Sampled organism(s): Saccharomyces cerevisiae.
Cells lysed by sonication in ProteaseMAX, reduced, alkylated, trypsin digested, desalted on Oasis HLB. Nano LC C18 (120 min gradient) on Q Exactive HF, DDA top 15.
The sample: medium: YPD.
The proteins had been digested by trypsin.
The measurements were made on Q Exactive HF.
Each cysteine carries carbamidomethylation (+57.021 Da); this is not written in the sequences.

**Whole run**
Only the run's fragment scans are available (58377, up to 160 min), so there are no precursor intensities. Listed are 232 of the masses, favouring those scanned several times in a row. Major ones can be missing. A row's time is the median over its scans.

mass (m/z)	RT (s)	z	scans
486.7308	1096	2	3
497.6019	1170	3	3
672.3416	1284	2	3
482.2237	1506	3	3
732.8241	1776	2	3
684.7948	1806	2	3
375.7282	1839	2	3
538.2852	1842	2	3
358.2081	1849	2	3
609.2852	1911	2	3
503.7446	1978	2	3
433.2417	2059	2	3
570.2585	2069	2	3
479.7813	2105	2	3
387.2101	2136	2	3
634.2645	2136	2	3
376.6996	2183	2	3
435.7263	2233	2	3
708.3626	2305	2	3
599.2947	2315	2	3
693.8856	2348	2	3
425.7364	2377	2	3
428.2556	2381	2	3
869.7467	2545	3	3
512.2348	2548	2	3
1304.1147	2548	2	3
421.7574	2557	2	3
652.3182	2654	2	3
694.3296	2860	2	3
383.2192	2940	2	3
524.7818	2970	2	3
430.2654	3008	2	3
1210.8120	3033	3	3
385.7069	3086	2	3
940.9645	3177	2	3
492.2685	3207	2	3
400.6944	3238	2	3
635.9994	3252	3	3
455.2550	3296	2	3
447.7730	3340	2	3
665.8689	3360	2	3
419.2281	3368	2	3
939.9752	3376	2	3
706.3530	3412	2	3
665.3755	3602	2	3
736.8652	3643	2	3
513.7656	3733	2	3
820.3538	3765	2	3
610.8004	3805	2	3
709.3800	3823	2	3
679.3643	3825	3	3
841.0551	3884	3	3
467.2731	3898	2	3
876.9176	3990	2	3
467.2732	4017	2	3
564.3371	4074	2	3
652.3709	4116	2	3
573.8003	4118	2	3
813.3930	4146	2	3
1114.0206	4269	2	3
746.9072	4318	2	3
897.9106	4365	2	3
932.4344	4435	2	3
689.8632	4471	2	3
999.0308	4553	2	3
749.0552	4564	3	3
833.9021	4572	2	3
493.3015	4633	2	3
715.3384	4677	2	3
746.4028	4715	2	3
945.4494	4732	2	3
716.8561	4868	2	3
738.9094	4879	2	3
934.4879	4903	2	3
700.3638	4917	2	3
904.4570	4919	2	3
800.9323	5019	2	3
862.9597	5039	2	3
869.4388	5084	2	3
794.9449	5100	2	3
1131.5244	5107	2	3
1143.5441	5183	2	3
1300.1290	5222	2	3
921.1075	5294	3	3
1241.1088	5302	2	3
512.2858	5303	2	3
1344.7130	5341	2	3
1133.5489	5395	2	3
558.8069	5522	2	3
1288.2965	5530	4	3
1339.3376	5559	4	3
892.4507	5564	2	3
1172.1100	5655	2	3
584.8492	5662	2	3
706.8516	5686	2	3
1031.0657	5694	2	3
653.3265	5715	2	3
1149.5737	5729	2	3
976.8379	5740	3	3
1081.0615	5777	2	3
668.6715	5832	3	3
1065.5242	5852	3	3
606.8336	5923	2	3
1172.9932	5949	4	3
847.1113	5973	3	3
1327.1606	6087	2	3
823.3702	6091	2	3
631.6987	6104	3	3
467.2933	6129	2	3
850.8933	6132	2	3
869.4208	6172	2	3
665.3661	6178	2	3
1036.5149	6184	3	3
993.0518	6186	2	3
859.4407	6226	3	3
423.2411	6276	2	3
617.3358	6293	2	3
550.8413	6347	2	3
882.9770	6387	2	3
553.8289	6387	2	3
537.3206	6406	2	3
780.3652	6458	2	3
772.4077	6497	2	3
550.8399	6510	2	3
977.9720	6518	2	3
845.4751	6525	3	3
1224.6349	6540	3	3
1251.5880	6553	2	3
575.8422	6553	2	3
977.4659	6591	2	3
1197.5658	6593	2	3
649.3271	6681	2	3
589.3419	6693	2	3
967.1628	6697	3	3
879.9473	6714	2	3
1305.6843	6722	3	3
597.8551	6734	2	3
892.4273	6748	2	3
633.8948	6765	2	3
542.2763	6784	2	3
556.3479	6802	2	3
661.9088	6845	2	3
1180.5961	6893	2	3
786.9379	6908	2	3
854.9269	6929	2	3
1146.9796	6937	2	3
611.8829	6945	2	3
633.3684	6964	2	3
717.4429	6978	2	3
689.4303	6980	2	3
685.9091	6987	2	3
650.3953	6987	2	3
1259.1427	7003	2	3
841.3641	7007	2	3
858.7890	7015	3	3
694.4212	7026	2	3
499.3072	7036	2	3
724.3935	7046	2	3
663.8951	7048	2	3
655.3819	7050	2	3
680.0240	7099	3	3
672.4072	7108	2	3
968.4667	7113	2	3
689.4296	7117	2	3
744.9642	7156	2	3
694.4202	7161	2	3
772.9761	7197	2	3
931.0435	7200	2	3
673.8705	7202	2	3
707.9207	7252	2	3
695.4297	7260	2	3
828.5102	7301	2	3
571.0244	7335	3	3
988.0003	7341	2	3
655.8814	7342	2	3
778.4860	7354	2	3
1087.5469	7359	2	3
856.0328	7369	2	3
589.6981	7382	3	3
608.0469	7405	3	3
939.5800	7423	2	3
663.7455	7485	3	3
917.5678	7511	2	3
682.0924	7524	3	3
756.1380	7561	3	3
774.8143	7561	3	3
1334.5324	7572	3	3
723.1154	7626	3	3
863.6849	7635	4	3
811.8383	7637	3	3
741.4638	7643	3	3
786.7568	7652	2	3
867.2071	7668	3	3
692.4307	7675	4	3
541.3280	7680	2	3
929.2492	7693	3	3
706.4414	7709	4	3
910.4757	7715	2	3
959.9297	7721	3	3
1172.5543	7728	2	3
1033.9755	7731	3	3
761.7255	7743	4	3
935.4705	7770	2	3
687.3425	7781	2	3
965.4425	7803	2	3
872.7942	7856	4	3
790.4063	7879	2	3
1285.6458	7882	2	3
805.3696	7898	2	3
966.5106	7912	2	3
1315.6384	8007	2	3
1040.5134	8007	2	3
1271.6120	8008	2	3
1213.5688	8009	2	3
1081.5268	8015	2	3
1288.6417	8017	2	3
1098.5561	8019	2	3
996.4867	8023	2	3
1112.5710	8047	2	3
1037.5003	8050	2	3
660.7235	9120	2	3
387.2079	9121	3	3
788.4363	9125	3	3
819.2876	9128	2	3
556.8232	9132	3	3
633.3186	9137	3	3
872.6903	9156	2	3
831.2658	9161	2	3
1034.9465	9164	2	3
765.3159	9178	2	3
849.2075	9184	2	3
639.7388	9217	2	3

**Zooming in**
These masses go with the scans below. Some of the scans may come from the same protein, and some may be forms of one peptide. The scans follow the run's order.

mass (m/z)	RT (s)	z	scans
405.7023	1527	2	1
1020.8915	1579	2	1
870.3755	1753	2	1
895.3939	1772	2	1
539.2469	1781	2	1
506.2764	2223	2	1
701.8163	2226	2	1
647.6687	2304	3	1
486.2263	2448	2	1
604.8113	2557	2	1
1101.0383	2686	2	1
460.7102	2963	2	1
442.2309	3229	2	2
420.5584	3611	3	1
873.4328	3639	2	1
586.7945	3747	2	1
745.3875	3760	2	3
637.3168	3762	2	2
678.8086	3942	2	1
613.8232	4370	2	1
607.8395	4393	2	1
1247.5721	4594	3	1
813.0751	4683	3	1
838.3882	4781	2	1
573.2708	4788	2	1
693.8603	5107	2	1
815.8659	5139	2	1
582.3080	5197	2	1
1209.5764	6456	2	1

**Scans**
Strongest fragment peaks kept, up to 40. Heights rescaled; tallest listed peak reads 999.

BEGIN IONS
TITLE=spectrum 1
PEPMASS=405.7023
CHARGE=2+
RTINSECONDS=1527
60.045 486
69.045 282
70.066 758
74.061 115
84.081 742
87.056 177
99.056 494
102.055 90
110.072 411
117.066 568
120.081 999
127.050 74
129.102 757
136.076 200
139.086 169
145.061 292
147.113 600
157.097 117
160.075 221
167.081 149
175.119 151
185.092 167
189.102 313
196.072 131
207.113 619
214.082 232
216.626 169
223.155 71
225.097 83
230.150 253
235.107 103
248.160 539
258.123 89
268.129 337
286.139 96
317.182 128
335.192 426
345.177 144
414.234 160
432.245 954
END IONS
Annotation: 147.113: y1 +K, 248.160: y2 +T, 335.192: y3 +S, 432.245: y4 +P, 216.626: y4 2+, 145.061: b2 +GS, 129.102: y1-H2O, 230.150: y2-H2O, 317.182: y3-H2O, 414.234: y4-H2O, 127.050: b2-H2O, 214.082: b3-H2O, 117.066: a2, 157.097: int(PS-CO), 167.081: int(PS-H2O), 185.092: int(PS), 207.113: int(SF-CO), 235.107: int(SF), 268.129: int(PST-H2O), 286.139: int(PST), 60.045: imm S, 70.066: imm P, 74.061: imm T, 84.081: imm K-NH3, 120.081: imm F
Call: GSSFPSTK
Match probability: 99%
Competing matches: nothing close
Protein: Heat shock protein homolog SSE1 (SSE1, P32589)

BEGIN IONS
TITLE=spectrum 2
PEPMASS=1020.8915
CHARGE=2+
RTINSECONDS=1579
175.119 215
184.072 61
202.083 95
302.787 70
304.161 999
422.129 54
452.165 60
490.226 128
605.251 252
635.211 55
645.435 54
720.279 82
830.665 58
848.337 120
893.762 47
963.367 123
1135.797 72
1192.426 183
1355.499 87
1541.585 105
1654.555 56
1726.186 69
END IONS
Annotation: 175.119: y1 +R, 304.161: y2 +E, 490.226: y4 +AD, 605.251: y5 +D, 720.279: y6 +D, 848.337: y7 +Q, 963.367: y8 +D, 1192.426: y10 +ND, 1355.499: y11 +Y, 202.083: b2 +NS, 184.072: b2-H2O
Call: NSNNAANYNDDQDDADER
Match probability: 99%
Competing matches: nothing close
Protein: DNA replication licensing factor MCM3 (MCM3, P24279)

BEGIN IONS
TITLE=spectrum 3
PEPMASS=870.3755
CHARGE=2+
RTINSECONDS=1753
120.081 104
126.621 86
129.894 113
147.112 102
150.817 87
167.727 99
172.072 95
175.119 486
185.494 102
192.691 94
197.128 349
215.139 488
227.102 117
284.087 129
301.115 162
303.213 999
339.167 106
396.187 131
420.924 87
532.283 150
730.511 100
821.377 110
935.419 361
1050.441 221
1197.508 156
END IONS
Annotation: 175.119: y1 +R, 303.213: y2 +K, 532.283: y4 +ND, 821.377: y7 +SSD, 935.419: y8 +N, 1050.441: y9 +D, 1197.508: y10 +F, 339.167: b3-H2O, 396.187: b4-H2O, 215.139: a2, 172.072: int(NG), 301.115: int(NGE), 120.081: imm F
Call: EINGEFDNSSDNDKR
Match probability: 99%
Competing matches: nothing close
Protein: U3 small nucleolar RNA-associated protein 14 (UTP14, Q04500)

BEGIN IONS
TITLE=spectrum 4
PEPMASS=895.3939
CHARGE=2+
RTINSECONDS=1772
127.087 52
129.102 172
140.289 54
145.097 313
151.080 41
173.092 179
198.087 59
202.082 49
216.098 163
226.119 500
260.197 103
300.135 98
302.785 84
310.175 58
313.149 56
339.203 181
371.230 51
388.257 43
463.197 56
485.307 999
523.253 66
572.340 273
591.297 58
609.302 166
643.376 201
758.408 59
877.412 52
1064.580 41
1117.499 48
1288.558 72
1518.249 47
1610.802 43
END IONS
Annotation: 260.197: y2 +LK, 388.257: y3 +Q, 485.307: y4 +P, 572.340: y5 +S, 643.376: y6 +A, 758.408: y7 +D, 1117.499: y10 +DDE, 1288.558: y12 +GN, 173.092: b2 +TA, 129.102: y1-H2O, 371.230: y3-NH3, 145.097: a2, 198.087: int(QS-H2O), 202.082: int(SN), 216.098: int(QS), 226.119: int(PQ), 313.149: int(SPQ), 339.203: int(PQL)
Call: TAQSNGNDDEDASPQLK
Match probability: 99%
Competing matches: nothing close
Protein: U3 small nucleolar RNA-associated protein 14 (UTP14, Q04500)

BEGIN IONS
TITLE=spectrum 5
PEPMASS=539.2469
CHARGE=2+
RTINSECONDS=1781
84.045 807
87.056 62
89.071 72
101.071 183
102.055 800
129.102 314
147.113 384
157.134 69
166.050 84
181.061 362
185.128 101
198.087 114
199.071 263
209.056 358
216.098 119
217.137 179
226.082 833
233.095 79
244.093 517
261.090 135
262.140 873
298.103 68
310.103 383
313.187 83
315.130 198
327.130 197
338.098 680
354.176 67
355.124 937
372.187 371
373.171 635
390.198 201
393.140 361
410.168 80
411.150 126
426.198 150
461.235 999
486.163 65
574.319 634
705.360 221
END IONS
Annotation: 147.113: y1 +K, 262.140: y2 +D, 390.198: y3 +Q, 461.235: y4 +A, 574.319: y5 +L, 705.360: y6 +M, 244.093: b2 +EN, 129.102: y1-H2O, 372.187: y3-H2O, 373.171: y3-NH3, 226.082: b2-H2O, 355.124: b3-H2O, 486.163: b4-H2O, 102.055: a1, 216.098: a2, 157.134: int(LA-CO), 185.128: int(LA), 233.095: int(EM-CO), 261.090: int(EM), 313.187: int(LAQ), 315.130: int(AQD), 84.045: imm E-H2O, 87.056: imm N, 101.071: imm Q
Call: ENEMLAQDK
Match probability: 99%
Competing matches: nothing close
Protein: Heat shock protein homolog SSE1 (SSE1, P32589)

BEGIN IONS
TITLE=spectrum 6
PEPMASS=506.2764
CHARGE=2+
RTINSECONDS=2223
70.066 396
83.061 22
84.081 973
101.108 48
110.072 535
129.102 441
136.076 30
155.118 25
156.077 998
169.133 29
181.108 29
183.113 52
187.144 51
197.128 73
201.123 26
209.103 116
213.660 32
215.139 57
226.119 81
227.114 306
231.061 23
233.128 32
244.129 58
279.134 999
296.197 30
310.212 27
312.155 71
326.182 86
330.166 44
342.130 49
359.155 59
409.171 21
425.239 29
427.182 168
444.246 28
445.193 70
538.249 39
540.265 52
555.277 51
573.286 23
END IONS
Annotation: 156.077: y1 +H, 227.114: y2 +A, 326.182: y3 +V, 244.129: b2 +KD, 359.155: b3 +D, 573.286: b5 +LT, 209.103: y2-H2O, 226.119: b2-H2O, 342.130: b3-NH3, 555.277: b5-H2O, 101.108: a1, 312.155: int(DLT-H2O), 330.166: int(DLT), 445.193: int(DDLT), 84.081: imm K-NH3, 110.072: imm H
Call: KDDLTIVAH
Match probability: 99%
Competing matches: nothing close
Protein: Heat shock protein homolog SSE1 (SSE1, P32589)

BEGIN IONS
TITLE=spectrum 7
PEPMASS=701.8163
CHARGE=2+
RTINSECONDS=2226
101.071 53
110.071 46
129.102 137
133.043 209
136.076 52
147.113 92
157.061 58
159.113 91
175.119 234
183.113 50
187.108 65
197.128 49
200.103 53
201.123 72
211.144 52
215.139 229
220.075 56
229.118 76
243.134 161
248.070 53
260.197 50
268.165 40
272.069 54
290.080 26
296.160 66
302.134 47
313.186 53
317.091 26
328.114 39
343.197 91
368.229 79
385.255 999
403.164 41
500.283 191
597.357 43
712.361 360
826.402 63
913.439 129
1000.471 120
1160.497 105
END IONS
Annotation: 175.119: y1 +R, 385.255: y3 +PI, 500.283: y4 +D, 712.361: y6 +PD, 826.402: y7 +N, 913.439: y8 +S, 1000.471: y9 +S, 1160.497: y10 +C, 243.134: b2 +IE, 403.164: b3 +C, 368.229: y3-NH3, 215.139: a2, 211.144: int(PI), 220.075: int(CS-CO), 248.070: int(CS), 272.069: int(EC-H2O), 290.080: int(EC), 328.114: int(PDD), 133.043: imm C(cam)
Call: IECSSNPDDPIR
Match probability: 99%
Competing matches: nothing close
Protein: Transcriptional regulatory protein SIN3 (SIN3, P22579)

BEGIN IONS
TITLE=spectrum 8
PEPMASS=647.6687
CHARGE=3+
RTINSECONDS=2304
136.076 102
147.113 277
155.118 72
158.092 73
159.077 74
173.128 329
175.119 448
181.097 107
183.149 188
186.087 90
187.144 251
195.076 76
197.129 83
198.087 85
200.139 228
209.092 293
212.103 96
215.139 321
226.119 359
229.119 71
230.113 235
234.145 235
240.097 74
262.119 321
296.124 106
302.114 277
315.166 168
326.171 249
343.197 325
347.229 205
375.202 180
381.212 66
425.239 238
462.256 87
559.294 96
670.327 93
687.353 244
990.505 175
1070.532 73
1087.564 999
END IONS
Annotation: 175.119: y1 +R, 559.294: y4 +QQQ, 687.353: y5 +Q, 990.505: y8 +GFV, 1087.564: y9 +P, 158.092: y1-NH3, 670.327: y5-NH3, 1070.532: y9-NH3, 209.092: b2-H2O, 296.124: b3-H2O, 375.202: int(FVQ)
Call: EPSLQGNKPGFVQQQQR
Match probability: 90%
Competing matches: nothing close
Protein: Transcriptional regulatory protein SIN3 (SIN3, P22579)

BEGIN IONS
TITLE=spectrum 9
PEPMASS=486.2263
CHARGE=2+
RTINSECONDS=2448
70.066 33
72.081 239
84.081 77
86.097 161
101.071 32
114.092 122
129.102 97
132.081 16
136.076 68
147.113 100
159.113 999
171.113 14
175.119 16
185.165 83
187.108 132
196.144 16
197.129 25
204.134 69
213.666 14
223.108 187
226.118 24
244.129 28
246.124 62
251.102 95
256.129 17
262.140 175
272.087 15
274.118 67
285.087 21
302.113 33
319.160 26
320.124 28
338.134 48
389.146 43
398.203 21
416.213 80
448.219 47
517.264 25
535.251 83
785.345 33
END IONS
Annotation: 147.113: y1 +K, 262.140: y2 +D, 448.219: y3 +W, 535.251: y4 +S, 785.345: y6 +SY, 187.108: b2 +SV, 129.102: y1-H2O, 244.129: y2-H2O, 256.129: b3-H2O, 159.113: a2, 223.108: int(SY-CO), 246.124: int(SW-CO), 251.102: int(SY), 274.118: int(SW), 302.113: int(WD), 320.124: int(SYS-H2O), 338.134: int(SYS), 389.146: int(SWD), 72.081: imm V, 84.081: imm K-NH3, 136.076: imm Y
Call: SVSYSWDK
Match probability: 99%
Competing matches: nothing close
Protein: Heat shock protein homolog SSE1 (SSE1, P32589)

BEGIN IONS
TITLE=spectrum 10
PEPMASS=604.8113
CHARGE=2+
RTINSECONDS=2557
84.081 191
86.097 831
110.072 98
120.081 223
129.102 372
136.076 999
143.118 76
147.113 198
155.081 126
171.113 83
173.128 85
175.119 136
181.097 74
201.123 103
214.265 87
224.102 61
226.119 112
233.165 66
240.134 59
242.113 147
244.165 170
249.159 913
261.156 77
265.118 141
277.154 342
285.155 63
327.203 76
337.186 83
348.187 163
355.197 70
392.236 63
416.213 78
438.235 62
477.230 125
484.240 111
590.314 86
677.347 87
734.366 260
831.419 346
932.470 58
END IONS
Annotation: 147.113: y1 +K, 261.156: y2 +N, 348.187: y3 +S, 477.230: y4 +E, 590.314: y5 +L, 677.347: y6 +S, 734.366: y7 +G, 831.419: y8 +P, 416.213: y8 2+, 932.470: y9 +T, 277.154: b2 +IY, 129.102: y1-H2O, 249.159: a2, 155.081: int(PG), 173.128: int(SL-CO), 201.123: int(SL), 224.102: int(PGS-H2O), 242.113: int(PGS), 265.118: int(YT), 355.197: int(PGSL), 484.240: int(PGSLE), 84.081: imm K-NH3, 86.097: imm L/I, 136.076: imm Y
Call: IYTPGSLESNK
Match probability: 99%
Competing matches: nothing close
Protein: U3 small nucleolar RNA-associated protein 14 (UTP14, Q04500)

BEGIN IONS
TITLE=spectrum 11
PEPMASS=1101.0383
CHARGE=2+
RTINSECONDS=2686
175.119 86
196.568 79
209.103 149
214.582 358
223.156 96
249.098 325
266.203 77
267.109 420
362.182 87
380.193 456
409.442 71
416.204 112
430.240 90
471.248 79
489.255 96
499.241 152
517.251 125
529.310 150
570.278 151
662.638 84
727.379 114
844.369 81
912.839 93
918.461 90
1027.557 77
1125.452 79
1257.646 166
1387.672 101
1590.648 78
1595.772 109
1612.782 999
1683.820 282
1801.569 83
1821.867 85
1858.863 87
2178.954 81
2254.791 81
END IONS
Annotation: 175.119: y1 +R, 430.240: y4 +GTP, 529.310: y5 +V, 1257.646: y13, 1612.782: y16 +PEE, 1683.820: y17 +A, 267.109: b2 +EH, 380.193: b3 +L, 517.251: b4 +H, 249.098: b2-H2O, 362.182: b3-H2O, 499.241: b4-H2O, 570.278: b5-H2O, 489.255: a4, 209.103: int(HA)
Call: EHLHAPEEGSSGPLTEVGTPR as its M+1 isotope
Match probability: 90%
Competing matches: nothing close
Protein: DNA replication licensing factor MCM3 (MCM3, P24279)

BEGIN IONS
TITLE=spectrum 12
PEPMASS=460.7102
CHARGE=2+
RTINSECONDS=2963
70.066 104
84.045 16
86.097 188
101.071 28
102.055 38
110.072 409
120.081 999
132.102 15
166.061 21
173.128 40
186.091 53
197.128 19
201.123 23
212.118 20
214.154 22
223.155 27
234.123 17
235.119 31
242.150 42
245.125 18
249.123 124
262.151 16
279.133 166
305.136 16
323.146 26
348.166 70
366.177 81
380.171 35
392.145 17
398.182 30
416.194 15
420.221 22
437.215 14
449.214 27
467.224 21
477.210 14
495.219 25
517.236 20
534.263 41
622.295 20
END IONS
Annotation: -
Call: no reliable match

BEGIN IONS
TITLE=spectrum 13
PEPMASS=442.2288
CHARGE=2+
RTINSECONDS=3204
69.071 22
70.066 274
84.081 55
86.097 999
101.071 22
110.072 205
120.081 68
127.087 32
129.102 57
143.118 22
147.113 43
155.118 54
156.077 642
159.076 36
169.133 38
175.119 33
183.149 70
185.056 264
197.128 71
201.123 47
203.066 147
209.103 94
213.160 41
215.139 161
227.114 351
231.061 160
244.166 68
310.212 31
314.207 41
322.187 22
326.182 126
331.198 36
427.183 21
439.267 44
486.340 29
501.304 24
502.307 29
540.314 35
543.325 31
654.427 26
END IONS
Compared with scan 6, the neutral mass is about 128.10 Da lighter. Recurring here: that scan's y1, y2 and y3. Moved by the same mass: scan 6's b3 to 231.061 (b2 here).
Annotation: 156.077: y1 +H, 227.114: y2 +A, 326.182: y3 +V, 439.267: y4 +I, 540.314: y5 +T, 231.061: b2 +DD, 209.103: y2-H2O, 427.183: b4-H2O, 203.066: a2, 197.128: int(LT-H2O), 213.160: int(IV), 215.139: int(LT), 314.207: int(TIV), 86.097: imm L/I, 110.072: imm H
Call: DDLTIVAH
Match probability: 99%
Competing matches: nothing close
Protein: Heat shock protein homolog SSE1 (SSE1, P32589)

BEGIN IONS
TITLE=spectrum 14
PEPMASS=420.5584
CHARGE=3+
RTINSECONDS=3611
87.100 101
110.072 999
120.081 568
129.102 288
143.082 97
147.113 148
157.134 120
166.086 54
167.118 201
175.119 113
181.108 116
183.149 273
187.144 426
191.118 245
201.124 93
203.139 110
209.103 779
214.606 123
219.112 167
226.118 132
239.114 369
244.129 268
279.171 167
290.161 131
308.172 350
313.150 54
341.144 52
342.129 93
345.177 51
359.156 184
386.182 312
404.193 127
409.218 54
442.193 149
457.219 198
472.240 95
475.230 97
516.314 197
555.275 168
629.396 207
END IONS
Against scan 6, the neutral mass is about 248.12 Da heavier. Shared peaks include that scan's b2 and b3. Moved by the same mass: that scan's y1 to 404.193 (y3 here), y2 to 475.230 (y4 here).
Annotation: 166.086: y1 +F, 404.193: y3 +HT, 475.230: y4 +A, 244.129: b2 +KD, 359.156: b3 +D, 472.240: b4 +L, 386.182: y3-H2O, 457.219: y4-H2O, 226.118: b2-H2O, 341.144: b3-H2O, 342.129: b3-NH3, 555.275: b5-H2O, 308.172: int(VAH), 409.218: int(VAHT), 110.072: imm H, 120.081: imm F
Call: KDDLTIVAHTF
Match probability: 99%
Competing matches: nothing close
Protein: Heat shock protein homolog SSE1 (SSE1, P32589)

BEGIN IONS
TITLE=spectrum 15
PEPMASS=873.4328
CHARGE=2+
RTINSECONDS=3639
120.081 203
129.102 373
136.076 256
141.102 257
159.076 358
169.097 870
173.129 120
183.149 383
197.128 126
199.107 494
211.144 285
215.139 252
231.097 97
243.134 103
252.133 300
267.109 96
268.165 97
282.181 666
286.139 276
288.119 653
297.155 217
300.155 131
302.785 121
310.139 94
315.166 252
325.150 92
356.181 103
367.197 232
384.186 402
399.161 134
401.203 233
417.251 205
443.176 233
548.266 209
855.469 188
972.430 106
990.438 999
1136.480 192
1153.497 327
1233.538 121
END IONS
Annotation: 548.266: y5, 990.438: y9, 1153.497: y10 +Y, 211.144: b2 +IP, 129.102: y1-H2O, 972.430: y9-H2O, 1136.480: y10-NH3, 183.149: a2, 282.181: int(PAI), 288.119: int(TEG), 367.197: int(PTPA), 443.176: int(PTED), 136.076: imm Y
Call: IPTPAIYPTEDTEGNK
Match probability: 90%
Competing matches: nothing close
Protein: DNA replication licensing factor MCM3 (MCM3, P24279)

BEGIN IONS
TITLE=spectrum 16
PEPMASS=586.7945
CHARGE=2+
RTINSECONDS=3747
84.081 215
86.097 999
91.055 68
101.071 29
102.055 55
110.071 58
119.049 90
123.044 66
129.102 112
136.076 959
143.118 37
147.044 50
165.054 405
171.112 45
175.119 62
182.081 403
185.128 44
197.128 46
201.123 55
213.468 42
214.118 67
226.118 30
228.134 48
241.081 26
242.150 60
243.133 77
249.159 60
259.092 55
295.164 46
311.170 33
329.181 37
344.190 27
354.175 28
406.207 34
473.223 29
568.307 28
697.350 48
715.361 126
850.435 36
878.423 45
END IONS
Annotation: 182.081: y1 +Y, 295.164: y2 +I, 344.190: b3 +KNT, 715.361: b6 +LEE, 878.423: b7 +Y, 226.118: b2-NH3, 568.307: b5-H2O, 697.350: b6-H2O, 241.081: int(EE-H2O), 243.133: int(LE), 259.092: int(EE), 311.170: int(NTL-H2O), 329.181: int(NTL), 473.223: int(TLEE), 84.081: imm K-NH3, 86.097: imm L/I, 102.055: imm E, 136.076: imm Y
Call: KNTLEEYIY
Match probability: 98%
Competing matches: nothing close
Protein: Heat shock protein homolog SSE1 (SSE1, P32589)

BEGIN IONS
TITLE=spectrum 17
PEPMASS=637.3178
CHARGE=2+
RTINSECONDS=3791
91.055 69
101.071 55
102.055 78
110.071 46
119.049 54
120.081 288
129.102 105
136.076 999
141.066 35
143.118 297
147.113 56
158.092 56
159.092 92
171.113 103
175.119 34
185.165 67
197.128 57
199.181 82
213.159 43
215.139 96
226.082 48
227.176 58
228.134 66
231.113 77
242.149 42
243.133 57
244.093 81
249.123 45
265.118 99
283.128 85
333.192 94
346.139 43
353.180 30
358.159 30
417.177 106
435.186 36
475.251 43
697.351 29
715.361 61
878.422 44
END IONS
Against scan 16, the neutral mass is about 101.05 Da heavier. Recurring here: that scan's b6 and b7. Shifted by that mass: that scan's y1 to 283.128 (y2 here).
Annotation: 283.128: y2 +YT, 715.361: b6, 878.422: b7 +Y, 102.055: y1-H2O, 265.118: y2-H2O, 697.351: b6-H2O, 136.076: imm Y
Call: KNTLEEYIYT
Match probability: 75%
Competing matches: nothing close
Protein: Heat shock protein homolog SSE1 (SSE1, P32589), if the peptide is right

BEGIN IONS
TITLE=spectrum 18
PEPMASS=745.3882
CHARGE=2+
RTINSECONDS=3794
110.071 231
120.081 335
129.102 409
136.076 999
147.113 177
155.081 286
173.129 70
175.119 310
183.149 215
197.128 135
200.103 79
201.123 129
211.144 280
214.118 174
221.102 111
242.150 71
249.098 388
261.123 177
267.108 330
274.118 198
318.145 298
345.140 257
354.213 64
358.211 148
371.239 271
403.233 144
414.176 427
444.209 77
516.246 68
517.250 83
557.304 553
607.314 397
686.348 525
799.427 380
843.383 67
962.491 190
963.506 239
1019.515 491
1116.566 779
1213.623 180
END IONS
Annotation: 175.119: y1 +R, 371.239: y3 +PV, 557.304: y5 +GE, 686.348: y6 +E, 799.427: y7 +L, 962.491: y8 +Y, 1019.515: y9 +G, 1116.566: y10 +P, 1213.623: y11 +P, 607.314: y11 2+, 354.213: y3-NH3, 155.081: int(PG), 183.149: int(LP-CO), 197.128: int(PV), 211.144: int(LP), 318.145: int(PGY), 136.076: imm Y
Call: YLPPGYLEGEPVR
Match probability: 99%
Competing matches: nothing close
Protein: DNA replication licensing factor MCM3 (MCM3, P24279)

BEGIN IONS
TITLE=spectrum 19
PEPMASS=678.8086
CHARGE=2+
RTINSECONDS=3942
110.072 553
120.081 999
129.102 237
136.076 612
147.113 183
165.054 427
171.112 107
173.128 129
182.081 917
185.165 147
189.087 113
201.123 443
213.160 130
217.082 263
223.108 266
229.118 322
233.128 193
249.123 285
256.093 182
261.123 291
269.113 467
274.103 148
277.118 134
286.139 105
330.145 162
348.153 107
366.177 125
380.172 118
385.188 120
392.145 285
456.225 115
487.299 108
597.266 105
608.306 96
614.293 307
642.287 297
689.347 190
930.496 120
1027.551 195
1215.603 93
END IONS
Annotation: 182.081: y1 +Y, 269.113: y2 +S, 277.118: b2 +FE, 392.145: b3 +D, 642.287: b5 +IH, 249.123: a2, 614.293: a5, 201.123: int(DI-CO), 229.118: int(DI), 233.128: int(PY-CO), 261.123: int(PY), 330.145: int(PYS-H2O), 348.153: int(PYS), 366.177: int(DIH), 110.072: imm H, 120.081: imm F, 136.076: imm Y
Call: FEDIHPYSVSY
Match probability: 99%
Competing matches: nothing close
Protein: Heat shock protein homolog SSE1 (SSE1, P32589)

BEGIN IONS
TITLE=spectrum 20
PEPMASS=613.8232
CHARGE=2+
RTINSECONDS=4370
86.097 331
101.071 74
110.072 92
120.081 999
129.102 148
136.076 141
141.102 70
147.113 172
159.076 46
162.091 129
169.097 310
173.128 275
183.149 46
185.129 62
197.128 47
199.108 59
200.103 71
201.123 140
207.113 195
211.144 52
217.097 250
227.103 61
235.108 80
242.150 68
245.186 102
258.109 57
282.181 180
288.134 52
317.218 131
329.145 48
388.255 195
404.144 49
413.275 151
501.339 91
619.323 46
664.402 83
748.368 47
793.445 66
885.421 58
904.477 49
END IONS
Annotation: 147.113: y1 +K, 317.218: y3 +GL, 388.255: y4 +A, 501.339: y5 +L, 664.402: y6 +Y, 793.445: y7 +E, 235.108: b2 +FS, 129.102: y1-H2O, 904.477: y8-NH3, 217.097: b2-H2O, 288.134: b3-H2O, 207.113: a2, 159.076: int(SA), 185.129: int(LA), 200.103: int(AQ), 242.150: int(LAG), 258.109: int(QE), 329.145: int(AQE), 86.097: imm L/I, 101.071: imm Q, 120.081: imm F, 136.076: imm Y
Call: FSAQEYLAGLK
Match probability: 99%
Competing matches: nothing close
Protein: DNA replication licensing factor MCM3 (MCM3, P24279)

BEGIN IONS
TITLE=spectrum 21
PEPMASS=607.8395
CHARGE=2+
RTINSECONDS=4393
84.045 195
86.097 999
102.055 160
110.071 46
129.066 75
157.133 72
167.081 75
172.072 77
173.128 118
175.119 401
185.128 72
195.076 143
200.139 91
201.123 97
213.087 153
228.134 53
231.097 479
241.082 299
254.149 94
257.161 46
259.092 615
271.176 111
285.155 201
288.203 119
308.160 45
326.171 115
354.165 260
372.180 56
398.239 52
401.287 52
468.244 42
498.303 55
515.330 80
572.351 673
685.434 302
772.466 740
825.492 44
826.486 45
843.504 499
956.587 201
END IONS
Annotation: 175.119: y1 +R, 288.203: y2 +I, 401.287: y3 +I, 515.330: y4 +N, 572.351: y5 +G, 685.434: y6 +L, 772.466: y7 +S, 843.504: y8 +A, 956.587: y9 +L, 259.092: b2 +EE, 372.180: b3 +L, 271.176: y2-NH3, 498.303: y4-NH3, 825.492: y8-H2O, 241.082: b2-H2O, 354.165: b3-H2O, 102.055: a1, 231.097: a2, 157.133: int(LA-CO), 172.072: int(GN), 173.128: int(SL-CO), 185.128: int(LA), 200.139: int(NI-CO), 201.123: int(SL), 228.134: int(NI), 285.155: int(LGN), 398.239: int(LGNI), 84.045: imm E-H2O, 86.097: imm L/I
Call: EELASLGNIIR
Match probability: 99%
Competing matches: nothing close
Protein: Heat shock protein homolog SSE1 (SSE1, P32589) (or a close relative)

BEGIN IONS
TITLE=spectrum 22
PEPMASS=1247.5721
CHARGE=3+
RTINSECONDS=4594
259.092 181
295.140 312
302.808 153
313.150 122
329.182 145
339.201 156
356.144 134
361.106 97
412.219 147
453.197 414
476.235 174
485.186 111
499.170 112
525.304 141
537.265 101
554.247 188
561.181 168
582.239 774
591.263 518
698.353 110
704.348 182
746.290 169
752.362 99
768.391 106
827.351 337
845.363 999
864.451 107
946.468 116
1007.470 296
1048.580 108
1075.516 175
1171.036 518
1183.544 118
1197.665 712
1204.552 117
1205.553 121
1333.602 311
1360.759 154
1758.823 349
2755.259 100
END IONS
Annotation: 476.235: y4, 591.263: y5 +D, 704.348: y6 +I, 946.468: y8 +EL, 1075.516: y9 +E, 1204.552: y10 +E, 1333.602: y11 +E, 1758.823: y15, 561.181: b5, 746.290: b7 +GK, 845.363: b8 +V, 1183.544: b11 +PQL, 329.182: y3-H2O, 827.351: b8-H2O, 259.092: int(EE), 295.140: int(PNT-H2O), 313.150: int(PNT), 339.201: int(PQL), 356.144: int(PEE), 453.197: int(EPPE), 485.186: int(PEEE), 582.239: int(PPEEE), 1205.553: y10 13C
Call: SNDEDGKVPQLSEPPEEEPNTIEEEELIDEEAK as its M+2 isotope
Match probability: 90%
Competing matches: nothing close
Protein: Transcriptional regulatory protein SIN3 (SIN3, P22579)

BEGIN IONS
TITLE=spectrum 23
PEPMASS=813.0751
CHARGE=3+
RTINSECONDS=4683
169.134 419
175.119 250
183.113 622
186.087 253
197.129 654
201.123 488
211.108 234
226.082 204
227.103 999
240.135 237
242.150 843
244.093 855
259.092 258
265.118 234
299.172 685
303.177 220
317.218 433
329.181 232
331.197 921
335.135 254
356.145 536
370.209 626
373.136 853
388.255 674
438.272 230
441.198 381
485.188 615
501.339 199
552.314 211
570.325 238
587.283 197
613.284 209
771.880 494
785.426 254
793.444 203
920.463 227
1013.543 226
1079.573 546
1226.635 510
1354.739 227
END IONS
Relative to scan 20, this peptide measures about 1210.57 Da heavier. The peaks in common include that scan's y3, y4, y5 and y7.
Annotation: 317.218: y3 +GLK, 388.255: y4 +A, 501.339: y5 +L, 793.444: y7 +EY, 1079.573: y10 +SAQ, 1226.635: y11 +F, 1354.739: y12 +K, 211.108: b2-NH3, 329.181: a3
Call: INEELPEEEKFSAQEYLAGLK
Match probability: 90%
Competing matches: nothing close
Protein: DNA replication licensing factor MCM3 (MCM3, P24279)

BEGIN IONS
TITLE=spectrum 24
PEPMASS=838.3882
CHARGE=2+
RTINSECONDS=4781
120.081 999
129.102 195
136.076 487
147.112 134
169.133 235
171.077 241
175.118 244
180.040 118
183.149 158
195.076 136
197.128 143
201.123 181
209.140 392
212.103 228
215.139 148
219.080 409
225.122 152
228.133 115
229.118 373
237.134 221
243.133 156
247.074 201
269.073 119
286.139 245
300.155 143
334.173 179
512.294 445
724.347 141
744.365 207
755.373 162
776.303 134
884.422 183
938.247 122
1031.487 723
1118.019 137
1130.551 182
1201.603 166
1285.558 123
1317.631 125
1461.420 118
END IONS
Annotation: 175.118: y1 +R, 512.294: y4 +SHL, 755.373: y6 +QD, 884.422: y7 +E, 1031.487: y8 +F, 1130.551: y9 +V, 1201.603: y10 +A, 247.074: b2 +DM, 219.080: a2, 286.139: int(DAV), 300.155: int(IDA), 120.081: imm F
Call: DMIDAVFEQDSHLR
Match probability: 99%
Competing matches: nothing close
Protein: Transcription regulatory protein SNF6 (SNF6, P18888)

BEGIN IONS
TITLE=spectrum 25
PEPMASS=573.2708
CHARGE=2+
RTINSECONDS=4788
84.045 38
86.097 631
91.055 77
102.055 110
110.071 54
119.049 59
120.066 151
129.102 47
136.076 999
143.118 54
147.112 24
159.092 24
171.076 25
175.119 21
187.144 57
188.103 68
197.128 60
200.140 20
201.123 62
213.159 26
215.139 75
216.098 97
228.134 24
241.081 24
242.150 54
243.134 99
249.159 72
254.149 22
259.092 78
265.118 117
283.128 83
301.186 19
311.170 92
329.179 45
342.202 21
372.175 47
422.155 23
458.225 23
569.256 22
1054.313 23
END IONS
Annotation: 120.066: y1 +T, 283.128: y2 +Y, 216.098: b2 +NT, 329.179: b3 +L, 458.225: b4 +E, 102.055: y1-H2O, 265.118: y2-H2O, 311.170: b3-H2O, 569.256: b5-H2O, 188.103: a2, 301.186: a3, 187.144: int(TL-CO), 197.128: int(TL-H2O), 215.139: int(TL), 241.081: int(EE-H2O), 243.134: int(LE), 259.092: int(EE), 372.175: int(LEE), 422.155: int(EEY), 84.045: imm E-H2O, 86.097: imm L/I, 136.076: imm Y
Call: NTLEEYIYT
Match probability: 99%
Competing matches: nothing close
Protein: Heat shock protein homolog SSE1 (SSE1, P32589)

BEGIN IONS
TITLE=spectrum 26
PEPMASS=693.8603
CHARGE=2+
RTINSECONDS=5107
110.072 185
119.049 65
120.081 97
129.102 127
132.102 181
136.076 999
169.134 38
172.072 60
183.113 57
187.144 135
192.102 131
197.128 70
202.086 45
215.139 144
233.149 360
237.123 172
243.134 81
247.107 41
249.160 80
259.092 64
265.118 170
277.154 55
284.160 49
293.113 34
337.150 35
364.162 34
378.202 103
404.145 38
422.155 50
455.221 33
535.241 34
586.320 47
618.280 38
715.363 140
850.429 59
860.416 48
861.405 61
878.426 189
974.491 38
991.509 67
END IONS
Annotation: 132.102: y1 +L, 233.149: y2 +T, 586.320: b5, 715.363: b6 +E, 878.426: b7 +Y, 991.509: b8 +I, 215.139: y2-H2O, 378.202: y3-H2O, 860.416: b7-H2O, 861.405: b7-NH3, 974.491: b8-NH3, 850.429: a7, 237.123: int(YT-CO), 243.134: int(LE), 247.107: int(YT-H2O), 249.160: int(YI-CO), 259.092: int(EE), 265.118: int(YT), 277.154: int(YI), 293.113: int(EY), 404.145: int(EEY-H2O), 422.155: int(EEY), 535.241: int(LEEY), 136.076: imm Y
Call: KNTLEEYIYTL
Match probability: 99%
Competing matches: nothing close
Protein: Heat shock protein homolog SSE1 (SSE1, P32589)

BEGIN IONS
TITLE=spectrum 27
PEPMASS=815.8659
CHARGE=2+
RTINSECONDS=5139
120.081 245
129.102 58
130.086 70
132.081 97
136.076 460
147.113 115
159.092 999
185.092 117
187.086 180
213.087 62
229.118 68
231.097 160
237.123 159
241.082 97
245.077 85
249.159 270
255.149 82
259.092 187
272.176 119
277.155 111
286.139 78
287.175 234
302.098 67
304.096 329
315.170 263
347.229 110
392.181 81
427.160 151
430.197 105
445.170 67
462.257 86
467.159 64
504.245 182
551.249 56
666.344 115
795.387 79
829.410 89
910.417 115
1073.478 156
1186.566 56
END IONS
Annotation: 147.113: y1 +K, 347.229: y3 +SI, 462.257: y4 +D, 666.344: y6 +GF, 795.387: y7 +E, 910.417: y8 +D, 1073.478: y9 +Y, 1186.566: y10 +L, 259.092: b2 +EE, 445.170: b3 +W, 129.102: y1-H2O, 130.086: y1-NH3, 241.082: b2-H2O, 427.160: b3-H2O, 231.097: a2, 245.077: int(DE), 249.159: int(LY-CO), 277.155: int(LY), 302.098: int(DEG), 392.181: int(LYD), 120.081: imm F, 136.076: imm Y, 159.092: imm W
Call: EEWLYDEGFDSIK
Match probability: 99%
Competing matches: nothing close
Protein: Heat shock protein homolog SSE1 (SSE1, P32589)

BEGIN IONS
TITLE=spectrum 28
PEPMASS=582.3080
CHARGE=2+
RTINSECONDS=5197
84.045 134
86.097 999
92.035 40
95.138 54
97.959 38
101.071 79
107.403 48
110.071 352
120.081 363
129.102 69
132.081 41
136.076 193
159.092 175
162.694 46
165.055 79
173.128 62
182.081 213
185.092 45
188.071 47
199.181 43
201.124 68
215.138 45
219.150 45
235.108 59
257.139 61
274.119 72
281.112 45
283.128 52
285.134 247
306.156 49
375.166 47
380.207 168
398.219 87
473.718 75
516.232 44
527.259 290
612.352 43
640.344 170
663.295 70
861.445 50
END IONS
Annotation: 182.081: y1 +Y, 283.128: y2 +T, 285.134: b2 +HF, 398.219: b3 +L, 527.259: b4 +E, 640.344: b5 +I, 380.207: b3-H2O, 257.139: a2, 612.352: a5, 84.045: imm E-H2O, 86.097: imm L/I, 101.071: imm Q, 110.071: imm H, 120.081: imm F, 136.076: imm Y
Call: HFLEILQTY
Match probability: 99%
Competing matches: nothing close
Protein: Transcriptional regulatory protein SIN3 (SIN3, P22579)

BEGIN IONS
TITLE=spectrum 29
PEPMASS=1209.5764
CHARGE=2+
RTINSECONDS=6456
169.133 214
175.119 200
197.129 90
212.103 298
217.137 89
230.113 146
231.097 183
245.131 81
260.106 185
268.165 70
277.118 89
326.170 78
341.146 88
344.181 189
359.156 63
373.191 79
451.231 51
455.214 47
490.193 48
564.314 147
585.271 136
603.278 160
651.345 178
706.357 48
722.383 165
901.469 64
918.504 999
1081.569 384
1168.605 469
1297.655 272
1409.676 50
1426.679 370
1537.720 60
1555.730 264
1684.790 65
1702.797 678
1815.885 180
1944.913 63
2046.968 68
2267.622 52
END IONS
Annotation: 175.119: y1 +R, 451.231: y3 +FE, 564.314: y4 +L, 651.345: y5 +S, 722.383: y6 +A, 918.504: y8 +PV, 1081.569: y9 +Y, 1168.605: y10 +S, 1297.655: y11 +E, 1426.679: y12 +E, 1555.730: y13 +E, 1702.797: y14 +F, 1815.885: y15 +I, 1944.913: y16 +E, 245.131: b2 +LM, 373.191: b3 +Q, 603.278: b5 +TE, 901.469: y8-NH3, 1409.676: y12-NH3, 1537.720: y13-H2O, 1684.790: y14-H2O, 585.271: b5-H2O, 217.137: a2, 169.133: int(PV-CO), 197.129: int(PV), 212.103: int(QT-H2O), 230.113: int(QT), 231.097: int(TE), 260.106: int(MQ), 268.165: int(PVA), 277.118: int(FE), 326.170: int(TEI-H2O), 341.146: int(QTE-H2O), 344.181: int(TEI), 359.156: int(QTE), 490.193: int(MQTE)
Call: LMQTEIFEEESYPVASLFER
Match probability: 99%
Competing matches: nothing close
Protein: DNA replication licensing factor MCM3 (MCM3, P24279)

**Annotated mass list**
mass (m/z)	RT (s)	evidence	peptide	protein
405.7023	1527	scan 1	GSSFPSTK	SSE1
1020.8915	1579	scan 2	NSNNAANYNDDQDDADER	MCM3
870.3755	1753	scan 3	EINGEFDNSSDNDKR	UTP14
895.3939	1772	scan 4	TAQSNGNDDEDASPQLK	UTP14
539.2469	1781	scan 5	ENEMLAQDK	SSE1
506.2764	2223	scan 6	KDDLTIVAH	SSE1
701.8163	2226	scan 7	IECSSNPDDPIR	SIN3
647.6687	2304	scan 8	EPSLQGNKPGFVQQQQR	SIN3
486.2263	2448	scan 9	SVSYSWDK	SSE1
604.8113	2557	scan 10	IYTPGSLESNK	UTP14
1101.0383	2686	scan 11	EHLHAPEEGSSGPLTEVGTPR as its M+1 isotope	MCM3
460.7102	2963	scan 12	not assigned	-
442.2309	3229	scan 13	DDLTIVAH	SSE1
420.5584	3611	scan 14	KDDLTIVAHTF	SSE1
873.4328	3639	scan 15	IPTPAIYPTEDTEGNK	MCM3
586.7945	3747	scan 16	KNTLEEYIY	SSE1
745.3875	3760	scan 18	YLPPGYLEGEPVR	MCM3
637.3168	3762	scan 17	KNTLEEYIYT (uncertain)	SSE1, if the peptide is right
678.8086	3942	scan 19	FEDIHPYSVSY	SSE1
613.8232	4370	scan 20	FSAQEYLAGLK	MCM3
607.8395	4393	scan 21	EELASLGNIIR	SSE1 (or a close relative)
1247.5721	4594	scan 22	SNDEDGKVPQLSEPPEEEPNTIEEEELIDEEAK as its M+2 isotope	SIN3
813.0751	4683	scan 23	INEELPEEEKFSAQEYLAGLK	MCM3
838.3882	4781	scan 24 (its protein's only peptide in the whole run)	DMIDAVFEQDSHLR	SNF6 (rests on one peptide)
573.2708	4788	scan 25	NTLEEYIYT	SSE1
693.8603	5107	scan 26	KNTLEEYIYTL	SSE1
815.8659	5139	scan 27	EEWLYDEGFDSIK	SSE1
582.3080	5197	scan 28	HFLEILQTY	SIN3
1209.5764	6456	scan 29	LMQTEIFEEESYPVASLFER	MCM3

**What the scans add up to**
- Scans 1, 5, 6, 9, 13, 14, 16, 19, 21, 25, 26 and 27: 12 peptides of Heat shock protein homolog SSE1 (SSE1, P32589). These scans cover residues 394-408, 422-429, 530-540, 554-562, 571-581, 609-621 and 629-639 of its 693 residues. 1 of the peptides could also come from a close relative. Scan 17 may belong here too.
- Scans 2, 11, 15, 18, 20, 23 and 29: 7 peptides of DNA replication licensing factor MCM3 (MCM3, P24279). These scans cover residues 49-66, 225-240, 571-583, 850-870 and 913-953 of its 971 residues.
- Scans 3, 4 and 10: 3 peptides of U3 small nucleolar RNA-associated protein 14 (UTP14, Q04500). These scans cover residues 26-40, 139-155 and 580-590 of its 899 residues.
- Scans 7, 8, 22 and 28: 4 peptides of Transcriptional regulatory protein SIN3 (SIN3, P22579). These scans cover residues 31-47, 290-301, 431-439 and 1080-1112 of its 1536 residues.